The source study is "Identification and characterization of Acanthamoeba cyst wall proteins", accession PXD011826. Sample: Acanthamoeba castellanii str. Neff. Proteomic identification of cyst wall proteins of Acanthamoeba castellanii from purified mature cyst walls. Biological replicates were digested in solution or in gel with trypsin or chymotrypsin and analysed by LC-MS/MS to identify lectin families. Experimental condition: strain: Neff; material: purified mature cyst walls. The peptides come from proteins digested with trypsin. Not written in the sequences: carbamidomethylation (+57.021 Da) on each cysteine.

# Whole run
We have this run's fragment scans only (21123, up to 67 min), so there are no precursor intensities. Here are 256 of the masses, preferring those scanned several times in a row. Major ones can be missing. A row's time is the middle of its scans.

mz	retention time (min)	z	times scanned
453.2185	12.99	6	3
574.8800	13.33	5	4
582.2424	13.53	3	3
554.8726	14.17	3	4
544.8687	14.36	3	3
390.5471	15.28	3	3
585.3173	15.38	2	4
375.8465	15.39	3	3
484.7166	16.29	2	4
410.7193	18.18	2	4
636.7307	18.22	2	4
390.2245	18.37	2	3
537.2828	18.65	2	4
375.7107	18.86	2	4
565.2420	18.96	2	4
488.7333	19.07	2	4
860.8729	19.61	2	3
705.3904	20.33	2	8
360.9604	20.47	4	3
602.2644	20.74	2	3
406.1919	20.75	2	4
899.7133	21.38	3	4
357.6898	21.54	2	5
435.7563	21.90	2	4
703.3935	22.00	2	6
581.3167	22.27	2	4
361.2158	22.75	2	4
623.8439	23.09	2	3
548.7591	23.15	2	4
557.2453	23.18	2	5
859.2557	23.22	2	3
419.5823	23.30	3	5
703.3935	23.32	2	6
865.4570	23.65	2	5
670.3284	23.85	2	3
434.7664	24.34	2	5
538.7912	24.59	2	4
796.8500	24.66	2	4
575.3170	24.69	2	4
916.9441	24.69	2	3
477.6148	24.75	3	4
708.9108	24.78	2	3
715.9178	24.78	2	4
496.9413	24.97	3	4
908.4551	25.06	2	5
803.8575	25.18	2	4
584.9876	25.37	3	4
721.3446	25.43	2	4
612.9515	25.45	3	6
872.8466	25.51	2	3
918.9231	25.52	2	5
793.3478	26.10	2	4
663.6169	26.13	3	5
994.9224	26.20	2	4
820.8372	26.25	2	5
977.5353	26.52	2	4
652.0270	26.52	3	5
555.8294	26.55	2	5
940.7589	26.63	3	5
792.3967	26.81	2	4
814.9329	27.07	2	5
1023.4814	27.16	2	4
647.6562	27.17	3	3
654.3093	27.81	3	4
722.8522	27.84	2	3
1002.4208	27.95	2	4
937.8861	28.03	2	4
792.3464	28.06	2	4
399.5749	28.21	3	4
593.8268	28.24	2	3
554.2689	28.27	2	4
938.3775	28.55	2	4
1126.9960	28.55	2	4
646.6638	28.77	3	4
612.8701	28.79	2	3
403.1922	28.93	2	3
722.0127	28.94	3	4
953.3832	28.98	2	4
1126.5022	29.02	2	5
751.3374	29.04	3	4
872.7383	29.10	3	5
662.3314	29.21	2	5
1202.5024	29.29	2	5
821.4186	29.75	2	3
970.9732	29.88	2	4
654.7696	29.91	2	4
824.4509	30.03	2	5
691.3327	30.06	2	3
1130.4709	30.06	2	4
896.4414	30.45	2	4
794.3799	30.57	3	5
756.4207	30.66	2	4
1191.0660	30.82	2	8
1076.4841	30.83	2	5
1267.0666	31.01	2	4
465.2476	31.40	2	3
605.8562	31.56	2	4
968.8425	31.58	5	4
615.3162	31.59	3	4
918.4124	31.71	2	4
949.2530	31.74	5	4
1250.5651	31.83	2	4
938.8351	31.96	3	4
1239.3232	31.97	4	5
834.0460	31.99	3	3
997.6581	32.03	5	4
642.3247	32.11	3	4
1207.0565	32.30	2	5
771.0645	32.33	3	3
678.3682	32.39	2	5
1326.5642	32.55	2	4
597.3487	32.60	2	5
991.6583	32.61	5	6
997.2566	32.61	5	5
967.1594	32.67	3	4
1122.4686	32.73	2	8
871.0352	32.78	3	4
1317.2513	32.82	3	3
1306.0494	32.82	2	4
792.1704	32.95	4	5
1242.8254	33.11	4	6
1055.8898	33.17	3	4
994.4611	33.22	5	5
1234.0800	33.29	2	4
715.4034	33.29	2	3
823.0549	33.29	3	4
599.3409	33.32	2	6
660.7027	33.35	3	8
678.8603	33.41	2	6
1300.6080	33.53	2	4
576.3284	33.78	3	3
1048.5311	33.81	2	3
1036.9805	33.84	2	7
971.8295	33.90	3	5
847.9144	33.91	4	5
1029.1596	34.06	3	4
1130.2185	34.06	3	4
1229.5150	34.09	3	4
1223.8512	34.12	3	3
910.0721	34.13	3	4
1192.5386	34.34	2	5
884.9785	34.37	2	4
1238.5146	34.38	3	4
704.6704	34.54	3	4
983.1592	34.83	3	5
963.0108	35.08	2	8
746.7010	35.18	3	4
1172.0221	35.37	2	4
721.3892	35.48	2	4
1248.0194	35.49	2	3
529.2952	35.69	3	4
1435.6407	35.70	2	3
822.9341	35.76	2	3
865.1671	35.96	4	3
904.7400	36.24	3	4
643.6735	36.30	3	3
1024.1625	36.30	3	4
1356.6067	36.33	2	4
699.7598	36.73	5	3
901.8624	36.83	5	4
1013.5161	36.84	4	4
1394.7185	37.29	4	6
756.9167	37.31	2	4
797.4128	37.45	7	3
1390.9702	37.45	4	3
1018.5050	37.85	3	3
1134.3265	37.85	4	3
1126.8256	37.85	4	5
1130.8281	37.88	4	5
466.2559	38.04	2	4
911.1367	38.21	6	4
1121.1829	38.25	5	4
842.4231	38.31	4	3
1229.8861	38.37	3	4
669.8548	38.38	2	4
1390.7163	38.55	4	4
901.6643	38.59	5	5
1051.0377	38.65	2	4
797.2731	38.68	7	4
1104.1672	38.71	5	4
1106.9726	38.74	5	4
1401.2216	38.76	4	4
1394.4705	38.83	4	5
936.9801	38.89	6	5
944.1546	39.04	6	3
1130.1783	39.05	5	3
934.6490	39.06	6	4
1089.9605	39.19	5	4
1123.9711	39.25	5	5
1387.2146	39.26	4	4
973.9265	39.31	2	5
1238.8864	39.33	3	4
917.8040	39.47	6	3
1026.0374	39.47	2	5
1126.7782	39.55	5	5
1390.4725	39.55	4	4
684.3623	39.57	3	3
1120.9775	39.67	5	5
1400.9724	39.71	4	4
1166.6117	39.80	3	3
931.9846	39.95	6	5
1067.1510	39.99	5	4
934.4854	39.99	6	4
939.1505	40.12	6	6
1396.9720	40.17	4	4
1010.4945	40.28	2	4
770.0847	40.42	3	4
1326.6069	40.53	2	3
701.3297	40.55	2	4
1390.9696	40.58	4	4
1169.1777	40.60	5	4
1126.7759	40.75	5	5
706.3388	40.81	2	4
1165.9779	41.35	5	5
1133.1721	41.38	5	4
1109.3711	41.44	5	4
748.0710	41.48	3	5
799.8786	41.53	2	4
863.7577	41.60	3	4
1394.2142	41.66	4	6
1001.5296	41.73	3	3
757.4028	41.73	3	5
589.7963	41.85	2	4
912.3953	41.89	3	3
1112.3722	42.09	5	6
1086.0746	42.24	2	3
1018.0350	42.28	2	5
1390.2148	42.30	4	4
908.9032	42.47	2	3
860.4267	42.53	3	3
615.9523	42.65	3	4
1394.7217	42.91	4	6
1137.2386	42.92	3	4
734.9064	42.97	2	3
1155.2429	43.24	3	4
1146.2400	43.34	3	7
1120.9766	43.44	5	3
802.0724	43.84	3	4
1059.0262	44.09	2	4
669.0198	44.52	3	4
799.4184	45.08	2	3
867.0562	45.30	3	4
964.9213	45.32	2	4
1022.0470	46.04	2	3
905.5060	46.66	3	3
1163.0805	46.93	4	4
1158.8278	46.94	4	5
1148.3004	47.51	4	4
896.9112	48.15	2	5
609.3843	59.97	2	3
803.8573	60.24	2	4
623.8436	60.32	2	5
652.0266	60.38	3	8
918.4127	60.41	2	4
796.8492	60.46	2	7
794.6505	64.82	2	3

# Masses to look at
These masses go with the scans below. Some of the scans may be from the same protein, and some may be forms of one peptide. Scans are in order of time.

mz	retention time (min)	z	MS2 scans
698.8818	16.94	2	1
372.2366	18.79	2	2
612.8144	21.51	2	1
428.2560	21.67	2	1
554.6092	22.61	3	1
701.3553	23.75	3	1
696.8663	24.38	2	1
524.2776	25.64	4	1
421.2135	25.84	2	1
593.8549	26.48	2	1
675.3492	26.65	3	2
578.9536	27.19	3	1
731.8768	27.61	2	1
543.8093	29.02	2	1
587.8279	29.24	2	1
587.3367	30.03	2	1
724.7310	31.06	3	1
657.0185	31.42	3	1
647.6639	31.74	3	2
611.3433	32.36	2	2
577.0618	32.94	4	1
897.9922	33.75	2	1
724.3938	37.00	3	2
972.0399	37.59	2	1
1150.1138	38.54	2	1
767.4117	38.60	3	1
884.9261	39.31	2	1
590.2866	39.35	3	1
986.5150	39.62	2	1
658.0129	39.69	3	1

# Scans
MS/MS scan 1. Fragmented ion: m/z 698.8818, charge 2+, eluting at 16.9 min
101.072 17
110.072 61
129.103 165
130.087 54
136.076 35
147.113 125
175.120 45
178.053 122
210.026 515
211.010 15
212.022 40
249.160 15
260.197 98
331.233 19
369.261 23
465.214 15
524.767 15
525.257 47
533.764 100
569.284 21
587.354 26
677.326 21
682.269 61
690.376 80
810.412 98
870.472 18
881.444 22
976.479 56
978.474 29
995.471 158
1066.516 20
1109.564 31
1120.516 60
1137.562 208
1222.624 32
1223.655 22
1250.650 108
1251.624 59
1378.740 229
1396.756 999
Assigned peaks: 147.113: y1 +K, 260.197: y2 +L, 331.233: y3 +A, 587.354: y6 +ANA, 870.472: y9 +PAD, 810.412: b7, 881.444: b8 +A, 995.471: b9 +N, 1066.516: b10 +A, 533.764: b10^2+, 1137.562: b11 +A, 569.284: b11^2+, 1250.650: b12 +L, 129.103: y1-H2O, 130.087: y1-NH3, 978.474: b9-NH3, 524.767: b10-H2O^2+, 525.257: b10-NH3^2+, 101.072: a1, 1109.564: a11, 690.376: precursor-NH3^2+, 1396.756: precursor
Leading candidate: QIERPADANAALK (99%)
Source protein: Uncharacterized protein (ACA1_096270, L8GL80)

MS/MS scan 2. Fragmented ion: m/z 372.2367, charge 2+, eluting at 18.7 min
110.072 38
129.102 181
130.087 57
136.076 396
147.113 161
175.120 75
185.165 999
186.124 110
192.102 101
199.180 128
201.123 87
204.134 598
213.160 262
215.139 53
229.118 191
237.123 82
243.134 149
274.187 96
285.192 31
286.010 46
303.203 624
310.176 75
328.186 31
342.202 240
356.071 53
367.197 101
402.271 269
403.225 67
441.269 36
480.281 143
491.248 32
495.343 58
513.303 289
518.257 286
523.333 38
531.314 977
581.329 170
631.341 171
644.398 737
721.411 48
Assigned peaks: 147.113: y1 +K, 204.134: y2 +G, 303.203: y3 +V, 402.271: y4 +V, 531.314: y5 +E, 644.398: y6 +L, 213.160: b2 +VL, 342.202: b3 +E, 441.269: b4 +V, 129.102: y1-H2O, 130.087: y1-NH3, 186.124: y2-H2O, 285.192: y3-H2O, 513.303: y5-H2O, 185.165: a2, 201.123: int EV-CO, 215.139: int LE-CO, 229.118: int EV, 243.134: int LE, 310.176: int EVV-H2O, 328.186: int EVV
Leading candidate: VLEVVGK (99%)
Source protein: Large ribosomal subunit protein eL6 (ACA1_369520, L8GY75)

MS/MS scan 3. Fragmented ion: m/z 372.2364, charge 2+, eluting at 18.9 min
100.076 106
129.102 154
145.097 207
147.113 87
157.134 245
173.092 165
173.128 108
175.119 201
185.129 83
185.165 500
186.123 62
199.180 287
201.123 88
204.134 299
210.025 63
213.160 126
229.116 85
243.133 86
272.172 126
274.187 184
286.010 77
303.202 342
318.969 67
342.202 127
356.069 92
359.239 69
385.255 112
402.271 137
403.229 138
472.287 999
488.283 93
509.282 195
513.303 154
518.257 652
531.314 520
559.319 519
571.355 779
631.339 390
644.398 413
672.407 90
The same precursor as scan 2 and at about the same time. The peaks in common include scan 2's b2, b3, y1, y2, y3, y4, y5 and y6.
Assigned peaks: 147.113: y1 +K, 204.134: y2 +G, 303.202: y3 +V, 402.271: y4 +V, 531.314: y5 +E, 644.398: y6 +L, 213.160: b2 +VL, 342.202: b3 +E, 129.102: y1-H2O, 186.123: y2-H2O, 513.303: y5-H2O, 185.165: a2
Leading candidate: VLEVVGK (99%)
Source protein: Large ribosomal subunit protein eL6 (ACA1_369520, L8GY75)

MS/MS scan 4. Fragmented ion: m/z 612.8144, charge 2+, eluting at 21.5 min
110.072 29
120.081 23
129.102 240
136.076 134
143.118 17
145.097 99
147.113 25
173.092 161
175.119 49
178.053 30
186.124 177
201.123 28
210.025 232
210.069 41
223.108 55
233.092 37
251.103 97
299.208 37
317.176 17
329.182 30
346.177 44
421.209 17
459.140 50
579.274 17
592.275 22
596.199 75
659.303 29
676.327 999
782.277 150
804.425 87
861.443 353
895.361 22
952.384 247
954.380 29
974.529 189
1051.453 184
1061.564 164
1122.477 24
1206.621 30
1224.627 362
Assigned peaks: 175.119: y1 +R, 579.274: y4 +MLC, 676.327: y5 +P, 804.425: y6 +K, 861.443: y7 +G, 974.529: y8 +L, 1061.564: y9 +S, 251.103: b2 +YS, 421.209: b4 +LG, 659.303: y5-NH3, 233.092: b2-H2O, 346.177: b3-H2O, 223.108: a2, 1224.627: precursor, 186.124: int GK, 201.123: int SL, 299.208: int LGK, 136.076: imm(Y)
Leading candidate: YSLGKPMLCR (99%)
Source protein: Uncharacterized protein (ACA1_306820, L8GRX4)

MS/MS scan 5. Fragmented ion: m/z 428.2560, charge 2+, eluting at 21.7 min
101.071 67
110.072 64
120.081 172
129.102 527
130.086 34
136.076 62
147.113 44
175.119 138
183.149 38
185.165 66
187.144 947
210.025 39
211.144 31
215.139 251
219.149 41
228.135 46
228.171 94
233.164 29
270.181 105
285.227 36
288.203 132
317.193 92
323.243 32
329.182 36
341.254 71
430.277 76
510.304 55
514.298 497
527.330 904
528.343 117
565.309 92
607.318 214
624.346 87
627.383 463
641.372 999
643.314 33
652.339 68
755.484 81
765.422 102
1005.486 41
Assigned peaks: 175.119: y1 +R, 317.193: y3 +AA, 430.277: y4 +L, 527.330: y5 +P, 641.372: y6 +N, 215.139: b2 +TL, 329.182: b3 +N, 510.304: y5-NH3, 624.346: y6-NH3, 187.144: a2, 183.149: int PL-CO, 211.144: int PL, 228.135: int LN
Leading candidate: TLNPLAAR (99%)
Source protein: Proteasome (Prosome, macropain) 26S subunit, non ATPase, 32, putative (ACA1_369190, L8GZ19)

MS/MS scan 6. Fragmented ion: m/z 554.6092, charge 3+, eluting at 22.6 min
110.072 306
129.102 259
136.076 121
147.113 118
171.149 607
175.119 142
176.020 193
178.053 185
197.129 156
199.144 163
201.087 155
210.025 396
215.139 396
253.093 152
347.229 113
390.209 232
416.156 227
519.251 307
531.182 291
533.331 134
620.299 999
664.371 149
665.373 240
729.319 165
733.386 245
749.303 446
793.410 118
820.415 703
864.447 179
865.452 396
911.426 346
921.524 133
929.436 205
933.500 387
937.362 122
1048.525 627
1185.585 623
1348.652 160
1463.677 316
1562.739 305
Assigned peaks: 175.119: y1 +R, 390.209: y3 +NT, 519.251: y4 +E, 620.299: y5 +T, 733.386: y6 +I, 820.415: y7 +S, 933.500: y8 +I, 1048.525: y9 +D, 1185.585: y10 +H, 1348.652: y11 +Y, 1463.677: y12 +D, 1562.739: y13 +V, 199.144: b2 +VV, 729.319: b6, 929.436: b8 +IS, 911.426: b8-H2O, 171.149: a2, 197.129: int IT-H2O, 215.139: int IT, 253.093: int HD, 416.156: int DYH, 531.182: int DYHD, 110.072: imm(H), 136.076: imm(Y)
Leading candidate: VVDYHDISITENTR (99%)
Source protein: phosphoenolpyruvate carboxykinase (ATP) (ACA1_231010, L8H852)

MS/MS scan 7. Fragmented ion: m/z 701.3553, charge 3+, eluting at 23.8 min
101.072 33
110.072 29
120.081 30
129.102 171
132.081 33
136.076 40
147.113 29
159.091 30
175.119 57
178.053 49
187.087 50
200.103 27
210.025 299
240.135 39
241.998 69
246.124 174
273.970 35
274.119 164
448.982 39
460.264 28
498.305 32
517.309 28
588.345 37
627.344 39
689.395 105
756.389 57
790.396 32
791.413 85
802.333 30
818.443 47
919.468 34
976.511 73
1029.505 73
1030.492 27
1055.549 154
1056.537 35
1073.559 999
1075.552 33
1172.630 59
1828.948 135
Assigned peaks: 175.119: y1 +R, 517.309: y4 +QLT, 588.345: y5 +A, 689.395: y6 +T, 818.443: y7 +E, 919.468: y8 +T, 976.511: y9 +G, 1073.559: y10 +P, 1172.630: y11 +V, 1828.948: y17, 274.119: b2 +SW, 802.333: b7, 1029.505: b9 +KV, 1055.549: y10-H2O, 1056.537: y10-NH3, 246.124: a2, 200.103: int AQ, 101.072: imm(Q), 159.091: imm(W)
Leading candidate: SWEEAAQKVPGTETAQLTR (99%)
Source protein: Uncharacterized protein (ACA1_096270, L8GL80)

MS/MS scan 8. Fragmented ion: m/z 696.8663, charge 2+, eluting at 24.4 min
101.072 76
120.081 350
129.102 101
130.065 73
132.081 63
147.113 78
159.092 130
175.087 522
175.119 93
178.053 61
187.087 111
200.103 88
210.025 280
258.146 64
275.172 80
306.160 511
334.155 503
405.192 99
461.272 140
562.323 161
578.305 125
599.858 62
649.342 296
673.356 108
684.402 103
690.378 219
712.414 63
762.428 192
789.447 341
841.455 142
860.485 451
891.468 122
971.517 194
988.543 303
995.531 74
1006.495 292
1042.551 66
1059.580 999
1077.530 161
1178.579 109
Assigned peaks: 147.113: y1 +K, 275.172: y2 +Q, 461.272: y4 +SV, 562.323: y5 +T, 690.378: y6 +Q, 789.447: y7 +V, 860.485: y8 +A, 988.543: y9 +Q, 1059.580: y10 +A, 334.155: b2 +FW, 405.192: b3 +A, 129.102: y1-H2O, 258.146: y2-NH3, 673.356: y6-NH3, 971.517: y9-NH3, 1042.551: y10-NH3, 306.160: a2, 200.103: int AQ, 101.072: imm(Q), 120.081: imm(F), 159.092: imm(W)
Leading candidate: FWAQAVQTSVQK (99%)
Source protein: Uncharacterized protein (ACA1_306820, L8GRX4)

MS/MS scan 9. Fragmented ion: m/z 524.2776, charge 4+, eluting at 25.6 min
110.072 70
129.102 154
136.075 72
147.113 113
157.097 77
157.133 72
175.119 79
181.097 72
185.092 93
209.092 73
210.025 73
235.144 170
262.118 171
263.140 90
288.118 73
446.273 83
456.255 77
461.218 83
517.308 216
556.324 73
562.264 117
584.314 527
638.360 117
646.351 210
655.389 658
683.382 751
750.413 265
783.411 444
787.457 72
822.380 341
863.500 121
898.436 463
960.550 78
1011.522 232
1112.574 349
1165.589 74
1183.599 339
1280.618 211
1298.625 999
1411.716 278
Assigned peaks: 175.119: y1 +R, 446.273: y4 +GTL, 517.308: y5 +A, 646.351: y6 +E, 783.411: y7 +H, 898.436: y8 +D, 1011.522: y9 +L, 1112.574: y10 +T, 1183.599: y11 +A, 1298.625: y12 +D, 1411.716: y13 +I, 456.255: b4, 584.314: b5 +Q, 683.382: b6 +V, 1165.589: y11-H2O, 1280.618: y12-H2O, 157.133: a2, 655.389: a6, 288.118: int DAT, 110.072: imm(H)
Leading candidate: AIRDQVIDATLDHEAGTLR (99%)
Source protein: Proteasome (Prosome, macropain) 26S subunit, non ATPase, 32, putative (ACA1_369190, L8GZ19)

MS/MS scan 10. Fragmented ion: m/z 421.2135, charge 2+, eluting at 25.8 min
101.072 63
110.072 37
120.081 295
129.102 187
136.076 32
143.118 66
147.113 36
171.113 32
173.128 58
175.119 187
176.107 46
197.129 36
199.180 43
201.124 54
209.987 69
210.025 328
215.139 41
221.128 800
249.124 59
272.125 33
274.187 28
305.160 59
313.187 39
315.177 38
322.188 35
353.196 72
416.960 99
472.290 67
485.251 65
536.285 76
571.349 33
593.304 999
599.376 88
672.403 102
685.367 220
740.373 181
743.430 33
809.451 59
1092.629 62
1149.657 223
Assigned peaks: 175.119: y1 +R, 322.188: y2 +F, 536.285: y4 +DV, 593.304: y5 +G, 740.373: y6 +F, 249.124: b2 +TF, 305.160: y2-NH3, 221.128: a2, 272.125: int GDV, 120.081: imm(F)
Leading candidate: TFGDVFR (85%)
Source protein: Proteasome (Prosome, macropain) 26S subunit, non ATPase, 32, putative (ACA1_369190, L8GZ19)

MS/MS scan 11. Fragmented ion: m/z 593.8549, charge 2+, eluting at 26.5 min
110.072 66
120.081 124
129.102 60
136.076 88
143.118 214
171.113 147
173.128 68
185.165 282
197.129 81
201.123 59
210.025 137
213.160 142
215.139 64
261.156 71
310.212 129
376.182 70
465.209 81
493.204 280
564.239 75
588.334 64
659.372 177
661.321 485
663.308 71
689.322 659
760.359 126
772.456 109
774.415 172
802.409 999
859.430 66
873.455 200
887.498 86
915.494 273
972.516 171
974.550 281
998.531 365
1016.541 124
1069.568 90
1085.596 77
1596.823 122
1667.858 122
Assigned peaks: 261.156: y2 +NK, 376.182: y3 +D, 588.334: y5 +LV, 659.372: y6 +A, 772.456: y7 +I, 974.550: y9 +TT, 213.160: b2 +LV, 129.102: y1-H2O, 185.165: a2
Leading candidate: LVTTIALVDNK (99%)
Source protein: Proteasome (Prosome, macropain) 26S subunit, non ATPase, 32, putative (ACA1_369190, L8GZ19)

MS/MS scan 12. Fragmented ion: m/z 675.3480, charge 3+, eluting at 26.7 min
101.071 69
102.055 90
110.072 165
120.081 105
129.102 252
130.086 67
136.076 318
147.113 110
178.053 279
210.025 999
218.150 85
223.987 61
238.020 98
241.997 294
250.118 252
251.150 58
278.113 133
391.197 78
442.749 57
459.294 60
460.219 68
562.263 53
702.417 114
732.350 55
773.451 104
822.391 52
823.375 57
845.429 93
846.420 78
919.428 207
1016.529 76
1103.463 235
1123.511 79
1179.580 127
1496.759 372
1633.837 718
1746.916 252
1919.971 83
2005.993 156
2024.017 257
Assigned peaks: 147.113: y1 +K, 218.150: y2 +A, 459.294: y4 +LQ, 702.417: y6 +DK, 773.451: y7 +A, 1016.529: y9 +DQ, 1496.759: y13, 1633.837: y14 +H, 1746.916: y15 +L, 278.113: b2 +NY, 391.197: b3 +L, 732.350: b6 +HFG, 845.429: b7 +L, 1123.511: b9 +YD, 562.263: b9^2+, 129.102: y1-H2O, 130.086: y1-NH3, 442.749: y8-NH3^2+, 250.118: a2, 2024.017: precursor, 251.150: int LH, 101.071: imm(Q), 110.072: imm(H), 120.081: imm(F), 136.076: imm(Y)
Leading candidate: NYLHFGLYDQADKLQAK (99%)
Source protein: Proteasome (Prosome, macropain) 26S subunit, non ATPase, 32, putative (ACA1_369190, L8GZ19)

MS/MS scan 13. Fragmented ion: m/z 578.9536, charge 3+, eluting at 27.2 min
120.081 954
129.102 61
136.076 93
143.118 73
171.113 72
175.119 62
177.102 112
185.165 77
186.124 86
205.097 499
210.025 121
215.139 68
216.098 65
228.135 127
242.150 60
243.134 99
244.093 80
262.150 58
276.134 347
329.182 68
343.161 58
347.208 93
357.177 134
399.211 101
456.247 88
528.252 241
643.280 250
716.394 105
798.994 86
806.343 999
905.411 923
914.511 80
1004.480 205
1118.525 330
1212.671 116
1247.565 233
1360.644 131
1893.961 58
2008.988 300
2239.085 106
Assigned peaks: 175.119: y1 +R, 262.150: y2 +S, 399.211: y3 +H, 528.252: y4 +E, 643.280: y5 +D, 806.343: y6 +Y, 905.411: y7 +V, 1004.480: y8 +V, 1118.525: y9 +N, 1247.565: y10 +E, 1360.644: y11 +L, 205.097: b2 +FG, 276.134: b3 +A, 177.102: a2, 143.118: int AV-CO, 171.113: int AV, 215.139: int LE-CO, 216.098: int EN-CO, 228.135: int GAV, 243.134: int LE, 244.093: int EN, 343.161: int ENV, 357.177: int LEN, 456.247: int VLEN, 120.081: imm(F), 136.076: imm(Y)
Leading candidate: FGAVLENVVYDEHSR (99%)
Source protein: phosphoenolpyruvate carboxykinase (ATP) (ACA1_231010, L8H852)

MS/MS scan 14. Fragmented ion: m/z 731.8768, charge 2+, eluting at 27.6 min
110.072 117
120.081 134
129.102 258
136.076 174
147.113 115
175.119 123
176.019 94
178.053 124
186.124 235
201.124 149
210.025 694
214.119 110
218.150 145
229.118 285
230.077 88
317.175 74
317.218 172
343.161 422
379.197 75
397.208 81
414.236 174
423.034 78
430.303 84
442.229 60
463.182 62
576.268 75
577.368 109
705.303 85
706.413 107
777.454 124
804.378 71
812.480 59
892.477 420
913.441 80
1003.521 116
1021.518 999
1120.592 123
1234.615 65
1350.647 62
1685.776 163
Assigned peaks: 147.113: y1 +K, 218.150: y2 +A, 317.218: y3 +V, 430.303: y4 +I, 577.368: y5 +F, 706.413: y6 +E, 777.454: y7 +A, 892.477: y8 +D, 1021.518: y9 +E, 1120.592: y10 +V, 229.118: b2 +LD, 343.161: b3 +N, 442.229: b4 +V, 129.102: y1-H2O, 201.124: a2, 414.236: a4, 186.124: int NV-CO, 214.119: int NV, 230.077: int DN, 463.182: int DAEF, 120.081: imm(F)
Leading candidate: LDNVEDAEFIVAK (99%)
Source protein: Proteasome (Prosome, macropain) 26S subunit, non ATPase, 32, putative (ACA1_369190, L8GZ19)

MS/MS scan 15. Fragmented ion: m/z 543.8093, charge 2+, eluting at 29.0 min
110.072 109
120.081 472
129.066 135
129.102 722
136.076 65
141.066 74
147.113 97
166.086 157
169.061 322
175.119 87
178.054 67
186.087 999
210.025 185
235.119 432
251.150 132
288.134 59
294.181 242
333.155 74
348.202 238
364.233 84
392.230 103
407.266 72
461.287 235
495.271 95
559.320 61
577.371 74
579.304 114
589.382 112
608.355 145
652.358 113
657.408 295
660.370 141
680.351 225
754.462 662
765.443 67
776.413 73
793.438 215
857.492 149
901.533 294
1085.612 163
Assigned peaks: 166.086: y1 +F, 294.181: y2 +K, 407.266: y3 +I, 657.408: y5 +HL, 754.462: y6 +P, 901.533: y7 +F, 186.087: b2 +GQ, 333.155: b3 +F, 680.351: b6 +PHL, 793.438: b7 +I, 169.061: b2-NH3, 776.413: b7-NH3, 652.358: a6, 765.443: a7, 235.119: int PH, 251.150: int HL, 348.202: int PHL, 364.233: int HLI, 461.287: int PHLI, 495.271: int FPHL, 589.382: int PHLIK, 110.072: imm(H), 120.081: imm(F)
Leading candidate: GQFPHLIKF (99%)
Source protein: Large ribosomal subunit protein eL6 (ACA1_369520, L8GY75)

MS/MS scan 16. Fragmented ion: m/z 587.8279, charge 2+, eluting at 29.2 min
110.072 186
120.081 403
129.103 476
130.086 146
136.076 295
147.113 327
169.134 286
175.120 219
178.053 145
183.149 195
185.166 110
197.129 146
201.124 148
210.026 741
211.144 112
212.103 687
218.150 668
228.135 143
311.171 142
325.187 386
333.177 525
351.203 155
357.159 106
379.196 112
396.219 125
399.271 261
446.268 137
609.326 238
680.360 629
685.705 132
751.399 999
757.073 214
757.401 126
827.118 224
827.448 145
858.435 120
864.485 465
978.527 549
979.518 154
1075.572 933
Assigned peaks: 147.113: y1 +K, 218.150: y2 +A, 333.177: y3 +N[Deamidated], 609.326: y5 +YL, 680.360: y6 +A, 751.399: y7 +A, 864.485: y8 +L, 978.527: y9 +N, 1075.572: y10 +P, 197.129: b2 +VP, 311.171: b3 +N, 129.103: y1-H2O, 130.086: y1-NH3, 201.124: y2-NH3, 169.134: a2, 212.103: int PN, 228.135: int NL, 325.187: int PNL, 136.076: imm(Y)
Leading candidate: VPNLAAYLN[Deamidated]AK (99%)
Source protein: Large ribosomal subunit protein eL6 (ACA1_369520, L8GY75)

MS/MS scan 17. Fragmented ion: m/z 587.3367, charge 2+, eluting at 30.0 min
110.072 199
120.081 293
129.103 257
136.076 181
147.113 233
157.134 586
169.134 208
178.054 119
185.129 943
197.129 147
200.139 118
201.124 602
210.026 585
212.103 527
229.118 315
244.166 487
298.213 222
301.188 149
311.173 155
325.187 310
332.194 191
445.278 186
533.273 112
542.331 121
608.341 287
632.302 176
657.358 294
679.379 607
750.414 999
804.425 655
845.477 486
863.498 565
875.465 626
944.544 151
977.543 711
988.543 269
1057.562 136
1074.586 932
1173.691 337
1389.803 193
Relative to scan 16, the neutral mass is about 0.98 Da lighter. The peaks in common include that scan's b2, b3 and y1. Moved by the same mass: that scan's y3 to 332.194, y5 to 608.341, y6 to 679.379, y7 to 750.414, y8 to 863.498.
Assigned peaks: 147.113: y1 +K, 332.194: y3 +NA, 445.278: y4 +L, 608.341: y5 +Y, 679.379: y6 +A, 750.414: y7 +A, 863.498: y8 +L, 977.543: y9 +N, 1074.586: y10 +P, 197.129: b2 +VP, 311.173: b3 +N, 129.103: y1-H2O, 200.139: y2-H2O, 201.124: y2-NH3, 1057.562: y10-NH3, 169.134: a2, 157.134: int LA-CO, 185.129: int LA, 212.103: int PN, 325.187: int PNL, 136.076: imm(Y)
Leading candidate: VPNLAAYLNAK (99%)
Source protein: Large ribosomal subunit protein eL6 (ACA1_369520, L8GY75)

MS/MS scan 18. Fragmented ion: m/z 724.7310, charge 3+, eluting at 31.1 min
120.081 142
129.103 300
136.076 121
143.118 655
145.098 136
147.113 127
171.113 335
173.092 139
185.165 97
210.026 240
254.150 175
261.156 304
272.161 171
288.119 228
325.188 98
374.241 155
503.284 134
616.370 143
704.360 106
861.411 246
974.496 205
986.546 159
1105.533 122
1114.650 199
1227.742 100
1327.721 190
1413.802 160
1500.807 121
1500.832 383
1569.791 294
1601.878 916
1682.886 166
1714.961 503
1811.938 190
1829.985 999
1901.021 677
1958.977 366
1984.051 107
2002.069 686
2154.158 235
Assigned peaks: 147.113: y1 +K, 261.156: y2 +N, 374.241: y3 +I, 503.284: y4 +E, 616.370: y5 +L, 986.546: y8 +EQI, 1114.650: y9 +K, 1227.742: y10 +I, 1413.802: y12 +GE, 1500.832: y13 +S, 1601.878: y14 +T, 1714.961: y15 +L, 1829.985: y16 +D, 1901.021: y17 +A, 2002.069: y18 +T, 171.113: b2 +GL, 272.161: b3 +T, 129.103: y1-H2O, 1984.051: y18-H2O, 254.150: b3-H2O, 325.188: b4-H2O, 143.118: a2, 145.098: int TA-CO, 173.092: int TA, 288.119: int TAD
Leading candidate: GLTADLTSGEIKEQILEINK (99%)
Source protein: Proteasome (Prosome, macropain) 26S subunit, non ATPase, 32, putative (ACA1_369190, L8GZ19)

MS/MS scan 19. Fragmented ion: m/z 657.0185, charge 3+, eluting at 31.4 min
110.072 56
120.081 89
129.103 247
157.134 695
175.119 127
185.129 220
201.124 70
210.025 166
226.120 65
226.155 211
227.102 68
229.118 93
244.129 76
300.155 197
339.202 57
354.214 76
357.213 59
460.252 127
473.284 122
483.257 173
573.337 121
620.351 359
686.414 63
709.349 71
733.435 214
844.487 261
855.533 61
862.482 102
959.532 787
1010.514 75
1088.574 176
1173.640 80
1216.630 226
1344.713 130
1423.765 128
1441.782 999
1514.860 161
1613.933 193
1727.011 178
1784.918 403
Assigned peaks: 175.119: y1 +R, 473.284: y4 +NAI, 620.351: y5 +F, 733.435: y6 +I, 862.482: y7 +E, 959.532: y8 +P, 1088.574: y9 +E, 1216.630: y10 +Q, 1441.782: y12 +PK, 1784.918: y15 +DLD, 185.129: b2 +AI, 300.155: b3 +D, 1010.514: b9, 1423.765: y12-H2O, 157.134: a2, 201.124: int ID-CO, 226.155: int PK, 227.102: int EP, 229.118: int ID, 354.214: int PKQ, 483.257: int PKQE, 709.349: int PKQEPE, 120.081: imm(F)
Leading candidate: AIDLDPKQEPEIFNAIR (99%)
Source protein: phosphoenolpyruvate carboxykinase (ATP) (ACA1_231010, L8H852)

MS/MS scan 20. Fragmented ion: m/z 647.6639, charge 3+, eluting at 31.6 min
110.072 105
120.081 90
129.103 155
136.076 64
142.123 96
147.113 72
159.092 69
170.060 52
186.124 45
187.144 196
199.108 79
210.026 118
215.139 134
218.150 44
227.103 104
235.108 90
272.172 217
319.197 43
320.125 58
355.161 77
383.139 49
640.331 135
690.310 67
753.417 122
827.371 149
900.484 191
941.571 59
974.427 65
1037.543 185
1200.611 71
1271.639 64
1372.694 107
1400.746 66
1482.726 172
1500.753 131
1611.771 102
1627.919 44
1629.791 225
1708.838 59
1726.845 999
Assigned peaks: 147.113: y1 +K, 218.150: y2 +A, 319.197: y3 +T, 640.331: y6 +TGY, 753.417: y7 +I, 900.484: y8 +F, 1037.543: y9 +H, 1200.611: y10 +Y, 1271.639: y11 +A, 1372.694: y12 +T, 1500.753: y13 +Q, 1629.791: y14 +E, 1726.845: y15 +P, 215.139: b2 +LT, 129.103: y1-H2O, 1611.771: y14-H2O, 1708.838: y15-H2O, 187.144: a2, 199.108: int TP, 227.103: int PE, 235.108: int AY, 355.161: int PEQ, 690.310: int PEQTAY, 110.072: imm(H), 120.081: imm(F), 136.076: imm(Y)
Leading candidate: LTPEQTAYHFITGYTAK (99%)
Source protein: phosphoenolpyruvate carboxykinase (ATP) (ACA1_231010, L8H852)

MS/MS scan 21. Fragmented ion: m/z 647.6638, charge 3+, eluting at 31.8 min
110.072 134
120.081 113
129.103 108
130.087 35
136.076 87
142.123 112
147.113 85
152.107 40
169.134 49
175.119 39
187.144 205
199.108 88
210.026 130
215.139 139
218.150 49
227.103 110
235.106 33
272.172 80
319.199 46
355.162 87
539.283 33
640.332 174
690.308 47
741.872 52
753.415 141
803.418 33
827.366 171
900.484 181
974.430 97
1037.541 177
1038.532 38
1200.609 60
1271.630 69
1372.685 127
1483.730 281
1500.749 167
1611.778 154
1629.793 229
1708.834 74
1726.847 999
The same precursor as scan 20 and at about the same time. Shared peaks include that scan's y7, y8, y9, y10, y12, y13, y14 and y15.
Assigned peaks: 147.113: y1 +K, 218.150: y2 +A, 319.199: y3 +T, 539.283: y5 +GY, 640.332: y6 +T, 753.415: y7 +I, 900.484: y8 +F, 1037.541: y9 +H, 1200.609: y10 +Y, 1372.685: y12 +TA, 1500.749: y13 +Q, 1629.793: y14 +E, 1726.847: y15 +P, 215.139: b2 +LT, 129.103: y1-H2O, 130.087: y1-NH3, 1483.730: y13-NH3, 741.872: y13-H2O^2+, 1611.778: y14-H2O, 1708.834: y15-H2O, 187.144: a2, 199.108: int TP, 227.103: int PE, 235.106: int AY, 355.162: int PEQ, 690.308: int PEQTAY, 110.072: imm(H), 120.081: imm(F), 136.076: imm(Y)
Leading candidate: LTPEQTAYHFITGYTAK (99%)
Source protein: phosphoenolpyruvate carboxykinase (ATP) (ACA1_231010, L8H852)

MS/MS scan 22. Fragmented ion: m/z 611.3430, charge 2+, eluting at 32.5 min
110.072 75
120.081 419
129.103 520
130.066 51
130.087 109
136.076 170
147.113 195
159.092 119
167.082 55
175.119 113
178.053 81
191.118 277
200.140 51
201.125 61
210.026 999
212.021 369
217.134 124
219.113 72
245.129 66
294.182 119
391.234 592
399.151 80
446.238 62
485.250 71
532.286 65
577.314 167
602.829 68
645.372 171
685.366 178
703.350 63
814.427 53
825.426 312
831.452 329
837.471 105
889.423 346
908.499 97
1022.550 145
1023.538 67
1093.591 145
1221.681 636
Assigned peaks: nothing assigned
Leading candidate: no reliable match

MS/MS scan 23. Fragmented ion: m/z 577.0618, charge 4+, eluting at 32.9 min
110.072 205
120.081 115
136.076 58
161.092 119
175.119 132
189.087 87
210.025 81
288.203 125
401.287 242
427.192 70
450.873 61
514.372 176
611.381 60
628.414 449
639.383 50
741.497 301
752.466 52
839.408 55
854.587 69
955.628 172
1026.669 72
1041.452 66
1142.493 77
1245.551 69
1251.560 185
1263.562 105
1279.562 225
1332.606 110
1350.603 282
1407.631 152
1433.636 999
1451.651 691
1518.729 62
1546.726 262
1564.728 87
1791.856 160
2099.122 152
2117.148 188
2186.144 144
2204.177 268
Assigned peaks: 175.119: y1 +R, 288.203: y2 +L, 401.287: y3 +L, 514.372: y4 +L, 628.414: y5 +N, 741.497: y6 +L, 854.587: y7 +I, 955.628: y8 +T, 1026.669: y9 +A, 2117.148: y18, 2204.177: y19 +S, 189.087: b2 +TS, 1041.452: b9, 1279.562: b11 +TH, 427.192: b11^3+, 1350.603: b12 +A, 450.873: b12^3+, 1451.651: b13 +T, 1564.728: b14 +I, 839.408: b15^2+ +L, 1791.856: b16 +N, 611.381: y5-NH3, 2099.122: y18-H2O, 2186.144: y19-H2O, 1332.606: b12-H2O, 1433.636: b13-H2O, 1546.726: b14-H2O, 161.092: a2, 110.072: imm(H)
Leading candidate: TSSLRHDDETHATILNLLLR (99%)
Source protein: Proteasome (Prosome, macropain) 26S subunit, non ATPase, 32, putative (ACA1_369190, L8GZ19)

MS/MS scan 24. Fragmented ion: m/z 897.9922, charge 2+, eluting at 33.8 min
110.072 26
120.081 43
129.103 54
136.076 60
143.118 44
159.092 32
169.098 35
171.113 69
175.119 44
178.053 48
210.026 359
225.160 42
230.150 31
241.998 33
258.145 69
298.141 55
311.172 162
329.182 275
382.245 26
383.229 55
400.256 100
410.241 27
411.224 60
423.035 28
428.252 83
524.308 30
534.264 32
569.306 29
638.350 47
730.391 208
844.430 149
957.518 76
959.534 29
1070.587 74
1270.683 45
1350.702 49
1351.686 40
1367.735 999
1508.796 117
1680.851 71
Assigned peaks: 534.264: y4, 730.391: y6 +PV, 844.430: y7 +N, 957.518: y8 +L, 1270.683: y11 +AEI, 1367.735: y12 +P, 171.113: b2 +AV, 329.182: b4 +TG, 428.252: b5 +V, 129.103: y1-H2O, 1350.702: y12-NH3, 311.172: b4-H2O, 410.241: b5-H2O, 143.118: a2, 400.256: a5, 169.098: int PA, 258.145: int VTG, 298.141: int PAE, 411.224: int PAEI, 524.308: int PAEIL, 638.350: int PAEILN, 159.092: imm(W)
Leading candidate: AVTGVPAEILNPVNSWK (99%)
Source protein: phosphoenolpyruvate carboxykinase (ATP) (ACA1_231010, L8H852)

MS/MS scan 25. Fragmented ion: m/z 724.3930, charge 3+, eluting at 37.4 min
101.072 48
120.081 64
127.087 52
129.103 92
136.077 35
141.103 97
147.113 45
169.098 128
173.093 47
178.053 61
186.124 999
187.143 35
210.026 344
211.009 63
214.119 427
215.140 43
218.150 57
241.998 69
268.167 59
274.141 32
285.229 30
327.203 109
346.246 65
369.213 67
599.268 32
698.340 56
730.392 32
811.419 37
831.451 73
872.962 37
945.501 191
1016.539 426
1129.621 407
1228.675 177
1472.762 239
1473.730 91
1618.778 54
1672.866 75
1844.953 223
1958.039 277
Assigned peaks: 147.113: y1 +K, 218.150: y2 +A, 346.246: y3 +K, 831.451: y7, 945.501: y8 +N, 1016.539: y9 +A, 1129.621: y10 +L, 1472.762: y13 +DEV, 1672.866: y15 +TV, 1844.953: y17 +TA, 1958.039: y18 +L, 214.119: b2 +NV, 327.203: b3 +L, 129.103: y1-H2O, 186.124: a2, 173.093: int TA, 187.143: int LT-CO, 215.140: int LT, 274.141: int TAT
Leading candidate: NVLTATVDEVLANENELKAK (99%)
Source protein: Proteasome (Prosome, macropain) 26S subunit, non ATPase, 32, putative (ACA1_369190, L8GZ19)

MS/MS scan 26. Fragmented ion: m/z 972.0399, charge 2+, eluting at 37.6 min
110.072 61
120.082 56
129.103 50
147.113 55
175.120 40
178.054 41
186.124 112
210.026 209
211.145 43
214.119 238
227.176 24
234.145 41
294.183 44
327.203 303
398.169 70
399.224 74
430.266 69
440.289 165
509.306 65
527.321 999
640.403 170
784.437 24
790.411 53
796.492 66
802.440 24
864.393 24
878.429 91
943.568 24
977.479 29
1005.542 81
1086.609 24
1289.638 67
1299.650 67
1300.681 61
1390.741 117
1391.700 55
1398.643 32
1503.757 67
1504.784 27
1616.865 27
Assigned peaks: 147.113: y1 +K, 234.145: y2 +S, 430.266: y4 +PV, 527.321: y5 +P, 640.403: y6 +L, 796.492: y8 +GV, 943.568: y9 +F, 1616.865: y15, 214.119: b2 +NV, 327.203: b3 +I, 440.289: b4 +L, 129.103: y1-H2O, 509.306: y5-H2O, 186.124: a2, 211.145: int LP, 227.176: int IL, 294.183: int PPV, 120.082: imm(F)
Leading candidate: NVILLTCDAFGVLPPVSK (99%)
Source protein: phosphoenolpyruvate carboxykinase (ATP) (ACA1_231010, L8H852)

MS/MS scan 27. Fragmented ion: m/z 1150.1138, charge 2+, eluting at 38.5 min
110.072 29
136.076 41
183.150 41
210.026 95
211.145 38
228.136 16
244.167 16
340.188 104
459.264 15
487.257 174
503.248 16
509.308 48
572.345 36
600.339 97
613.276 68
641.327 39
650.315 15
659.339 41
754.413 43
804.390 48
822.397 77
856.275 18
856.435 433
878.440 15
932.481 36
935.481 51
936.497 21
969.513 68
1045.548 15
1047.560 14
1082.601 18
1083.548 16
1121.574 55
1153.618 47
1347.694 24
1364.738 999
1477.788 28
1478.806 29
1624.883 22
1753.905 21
Assigned peaks: 244.167: y2 +PK, 856.435: y8, 969.513: y9 +I, 1082.601: y10 +I, 1153.618: y11 +A, 1364.738: y13 +PN, 1624.883: y15 +FI, 1753.905: y16 +E, 822.397: b7, 935.481: b8 +I, 1347.694: y13-NH3, 804.390: b7-H2O, 183.150: int PI-CO, 211.145: int PI, 487.257: int PIEF, 503.248: int YPIE, 509.308: int PNAII, 600.339: int PIEFI, 613.276: int PCVAGQ, 136.076: imm(Y)
Leading candidate: TAYPIEFIPNAIIPCVAGQPK (90%)
Source protein: phosphoenolpyruvate carboxykinase (ATP) (ACA1_231010, L8H852)

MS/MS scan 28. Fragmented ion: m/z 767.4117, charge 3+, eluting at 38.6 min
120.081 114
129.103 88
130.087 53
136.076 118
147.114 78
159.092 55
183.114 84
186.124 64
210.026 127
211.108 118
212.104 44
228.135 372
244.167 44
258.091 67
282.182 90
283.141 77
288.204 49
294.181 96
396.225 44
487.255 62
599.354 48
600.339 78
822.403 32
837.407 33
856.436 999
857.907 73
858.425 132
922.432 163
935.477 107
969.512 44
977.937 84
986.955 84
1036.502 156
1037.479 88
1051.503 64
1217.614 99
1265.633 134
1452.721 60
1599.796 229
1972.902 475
Assigned peaks: 147.114: y1 +K, 244.167: y2 +P, 599.354: y6, 856.436: y8 +PC, 969.512: y9 +I, 822.403: b7, 935.477: b8 +I, 1217.614: b11 +PNA, 129.103: y1-H2O, 130.087: y1-NH3, 228.135: int VAG, 283.141: int PNA, 396.225: int IPNA, 487.255: int PIEF, 600.339: int PIEFI, 120.081: imm(F), 136.076: imm(Y)
Leading candidate: TAYPIEFIPNAIIPCVAGQPK via the M+1 peak (90%)
Source protein: phosphoenolpyruvate carboxykinase (ATP) (ACA1_231010, L8H852)

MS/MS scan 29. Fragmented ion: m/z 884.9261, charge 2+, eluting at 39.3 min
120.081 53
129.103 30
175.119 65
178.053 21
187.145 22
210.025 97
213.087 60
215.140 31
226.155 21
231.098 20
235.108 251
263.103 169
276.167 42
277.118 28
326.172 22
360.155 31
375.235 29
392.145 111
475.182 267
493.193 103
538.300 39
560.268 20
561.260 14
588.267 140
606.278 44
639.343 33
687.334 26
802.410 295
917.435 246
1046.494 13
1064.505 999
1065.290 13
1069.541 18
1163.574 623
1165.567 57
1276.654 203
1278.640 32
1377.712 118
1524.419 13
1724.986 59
Assigned peaks: 175.119: y1 +R, 276.167: y2 +T, 375.235: y3 +V, 538.300: y4 +Y, 639.343: y5 +T, 802.410: y6 +Y, 917.435: y7 +D, 1064.505: y8 +F, 1163.574: y9 +V, 1276.654: y10 +L, 1377.712: y11 +T, 263.103: b2 +DF, 392.145: b3 +E, 493.193: b4 +T, 606.278: b5 +L, 1046.494: y8-H2O, 475.182: b4-H2O, 588.267: b5-H2O, 687.334: b6-H2O, 235.108: a2, 187.145: int TL-CO, 213.087: int ET-H2O, 215.140: int TL, 231.098: int ET, 277.118: int FE, 120.081: imm(F)
Leading candidate: DFETLVFDYTYVTR (75%) or DFETIVFDYTYVTR (25%)
Source protein: Uncharacterized protein (ACA1_306820, L8GRX4)

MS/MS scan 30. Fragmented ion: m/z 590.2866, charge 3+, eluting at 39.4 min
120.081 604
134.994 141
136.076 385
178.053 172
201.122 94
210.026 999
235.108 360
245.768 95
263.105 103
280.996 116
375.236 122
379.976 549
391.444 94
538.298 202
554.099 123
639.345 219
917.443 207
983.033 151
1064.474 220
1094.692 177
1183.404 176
Assigned peaks: 375.236: y3 +VTR, 538.298: y4 +Y, 639.345: y5 +T, 917.443: y7 +DY, 263.105: b2 +DF, 235.108: a2, 201.122: int VT, 120.081: imm(F), 136.076: imm(Y)
Leading candidate: DFETLVFDYTYVTR (70%) or DFETIVFDYTYVTR (20%)
Source protein: Uncharacterized protein (ACA1_306820, L8GRX4)

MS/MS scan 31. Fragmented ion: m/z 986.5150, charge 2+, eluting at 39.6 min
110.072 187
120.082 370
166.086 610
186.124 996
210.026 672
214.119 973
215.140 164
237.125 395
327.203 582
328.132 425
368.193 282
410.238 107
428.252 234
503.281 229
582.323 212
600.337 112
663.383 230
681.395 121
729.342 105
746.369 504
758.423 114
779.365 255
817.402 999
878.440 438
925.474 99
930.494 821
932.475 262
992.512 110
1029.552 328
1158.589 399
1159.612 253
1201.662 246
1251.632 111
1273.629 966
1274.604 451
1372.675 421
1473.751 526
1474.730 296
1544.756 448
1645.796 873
Compared with scan 25, this peptide measures about 199.14 Da lighter. Recurring here: scan 25's b2 and b3. Shifted by that mass: that scan's y8 to 746.369 (y6 here), y9 to 817.402 (y7 here), y10 to 930.494 (y8 here), y13 to 1273.629 (y11 here), y15 to 1473.751 (y13 here).
Assigned peaks: 503.281: y4, 746.369: y6 +NE, 817.402: y7 +A, 930.494: y8 +L, 1029.552: y9 +V, 1158.589: y10 +E, 1273.629: y11 +D, 1372.675: y12 +V, 1473.751: y13 +T, 1544.756: y14 +A, 1645.796: y15 +T, 214.119: b2 +NV, 327.203: b3 +L, 428.252: b4 +T, 600.337: b6 +AT, 729.342: y6-NH3, 410.238: b4-H2O, 582.323: b6-H2O, 681.395: b7-H2O, 925.474: b9-H2O, 186.124: a2, 215.140: int LT
Leading candidate: NVLTATVDEVLANENELK (99%)
Source protein: Proteasome (Prosome, macropain) 26S subunit, non ATPase, 32, putative (ACA1_369190, L8GZ19)

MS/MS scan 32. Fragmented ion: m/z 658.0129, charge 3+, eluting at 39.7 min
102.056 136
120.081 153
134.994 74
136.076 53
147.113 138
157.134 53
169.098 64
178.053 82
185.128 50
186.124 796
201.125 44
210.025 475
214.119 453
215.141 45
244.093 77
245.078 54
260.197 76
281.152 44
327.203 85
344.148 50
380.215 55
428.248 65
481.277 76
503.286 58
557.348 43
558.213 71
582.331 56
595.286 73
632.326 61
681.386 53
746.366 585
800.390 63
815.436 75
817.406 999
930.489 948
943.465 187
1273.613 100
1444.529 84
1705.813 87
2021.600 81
The same neutral mass as scan 31, in a different charge state and at about the same time. Shared peaks include scan 31's b2, b3, b4, y4, y6, y7 and y8.
Assigned peaks: 147.113: y1 +K, 260.197: y2 +L, 503.286: y4 +NE, 632.326: y5 +E, 746.366: y6 +N, 817.406: y7 +A, 930.489: y8 +L, 214.119: b2 +NV, 327.203: b3 +L, 428.248: b4 +T, 943.465: b9, 481.277: b5-H2O, 582.331: b6-H2O, 681.386: b7-H2O, 186.124: a2, 157.134: int LA-CO, 185.128: int LA, 201.125: int TV, 215.141: int LT, 244.093: int NE, 245.078: int DE, 344.148: int VDE, 102.056: imm(E)
Leading candidate: NVLTATVDEVLANENELK (99%)
Source protein: Proteasome (Prosome, macropain) 26S subunit, non ATPase, 32, putative (ACA1_369190, L8GZ19)

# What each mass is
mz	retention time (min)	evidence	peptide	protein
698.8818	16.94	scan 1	QIERPADANAALK	Uncharacterized protein (L8GL80)
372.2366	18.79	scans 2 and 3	VLEVVGK	Large ribosomal subunit protein eL6 (L8GY75)
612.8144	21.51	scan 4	YSLGKPMLCR	Uncharacterized protein (L8GRX4)
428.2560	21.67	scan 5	TLNPLAAR	Proteasome (Prosome, macropain) 26S subunit, non ATPase, 32, putative (L8GZ19)
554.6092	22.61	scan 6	VVDYHDISITENTR	phosphoenolpyruvate carboxykinase (ATP) (L8H852)
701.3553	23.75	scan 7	SWEEAAQKVPGTETAQLTR	Uncharacterized protein (L8GL80)
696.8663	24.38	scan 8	FWAQAVQTSVQK	Uncharacterized protein (L8GRX4)
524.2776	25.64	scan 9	AIRDQVIDATLDHEAGTLR	Proteasome (Prosome, macropain) 26S subunit, non ATPase, 32, putative (L8GZ19)
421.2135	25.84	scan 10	TFGDVFR	Proteasome (Prosome, macropain) 26S subunit, non ATPase, 32, putative (L8GZ19)
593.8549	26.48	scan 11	LVTTIALVDNK	Proteasome (Prosome, macropain) 26S subunit, non ATPase, 32, putative (L8GZ19)
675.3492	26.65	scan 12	NYLHFGLYDQADKLQAK	Proteasome (Prosome, macropain) 26S subunit, non ATPase, 32, putative (L8GZ19)
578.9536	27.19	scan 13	FGAVLENVVYDEHSR	phosphoenolpyruvate carboxykinase (ATP) (L8H852)
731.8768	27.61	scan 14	LDNVEDAEFIVAK	Proteasome (Prosome, macropain) 26S subunit, non ATPase, 32, putative (L8GZ19)
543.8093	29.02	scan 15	GQFPHLIKF	Large ribosomal subunit protein eL6 (L8GY75)
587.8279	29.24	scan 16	VPNLAAYLN[Deamidated]AK	Large ribosomal subunit protein eL6 (L8GY75)
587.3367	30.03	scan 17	VPNLAAYLNAK	Large ribosomal subunit protein eL6 (L8GY75)
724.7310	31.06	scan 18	GLTADLTSGEIKEQILEINK	Proteasome (Prosome, macropain) 26S subunit, non ATPase, 32, putative (L8GZ19)
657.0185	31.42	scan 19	AIDLDPKQEPEIFNAIR	phosphoenolpyruvate carboxykinase (ATP) (L8H852)
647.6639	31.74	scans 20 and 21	LTPEQTAYHFITGYTAK	phosphoenolpyruvate carboxykinase (ATP) (L8H852)
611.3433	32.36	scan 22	not assigned	-
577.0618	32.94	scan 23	TSSLRHDDETHATILNLLLR	Proteasome (Prosome, macropain) 26S subunit, non ATPase, 32, putative (L8GZ19)
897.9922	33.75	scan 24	AVTGVPAEILNPVNSWK	phosphoenolpyruvate carboxykinase (ATP) (L8H852)
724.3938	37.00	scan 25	NVLTATVDEVLANENELKAK	Proteasome (Prosome, macropain) 26S subunit, non ATPase, 32, putative (L8GZ19)
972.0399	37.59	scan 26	NVILLTCDAFGVLPPVSK	phosphoenolpyruvate carboxykinase (ATP) (L8H852)
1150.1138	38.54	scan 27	TAYPIEFIPNAIIPCVAGQPK	phosphoenolpyruvate carboxykinase (ATP) (L8H852)
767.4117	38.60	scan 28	TAYPIEFIPNAIIPCVAGQPK via the M+1 peak	phosphoenolpyruvate carboxykinase (ATP) (L8H852)
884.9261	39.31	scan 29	DFETLVFDYTYVTR (I or L uncertain)	Uncharacterized protein (L8GRX4)
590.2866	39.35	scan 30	DFETLVFDYTYVTR (I or L uncertain)	Uncharacterized protein (L8GRX4)
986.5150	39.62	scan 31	NVLTATVDEVLANENELK	Proteasome (Prosome, macropain) 26S subunit, non ATPase, 32, putative (L8GZ19)
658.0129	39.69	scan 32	NVLTATVDEVLANENELK	Proteasome (Prosome, macropain) 26S subunit, non ATPase, 32, putative (L8GZ19)

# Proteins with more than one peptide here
- Scans 1 and 7: 2 peptides of Uncharacterized protein (ACA1_096270, L8GL80). These scans cover residues 21-39 and 114-126 of its 143 residues.
- Scans 2, 3, 15, 16 and 17: 3 peptides of Large ribosomal subunit protein eL6 (ACA1_369520, L8GY75). These scans cover residues 214-231 and 237-245 of its 245 residues.
- Scans 4, 8, 29 and 30: 3 peptides of Uncharacterized protein (ACA1_306820, L8GRX4). These scans cover residues 132-155 and 162-173 of its 185 residues.
- Scans 5, 9, 10, 11, 12, 14, 18, 23, 25, 31 and 32: 10 peptides of Proteasome (Prosome, macropain) 26S subunit, non ATPase, 32, putative (ACA1_369190, L8GZ19). These scans cover residues 18-37, 65-84, 132-142, 165-172, 193-229, 338-344 and 385-416 of its 511 residues.
- Scans 6, 13, 19, 20, 21, 24, 26, 27 and 28: 7 peptides of phosphoenolpyruvate carboxykinase (ATP) (ACA1_231010, L8H852). These scans cover residues 139-240 and 339-355 of its 396 residues.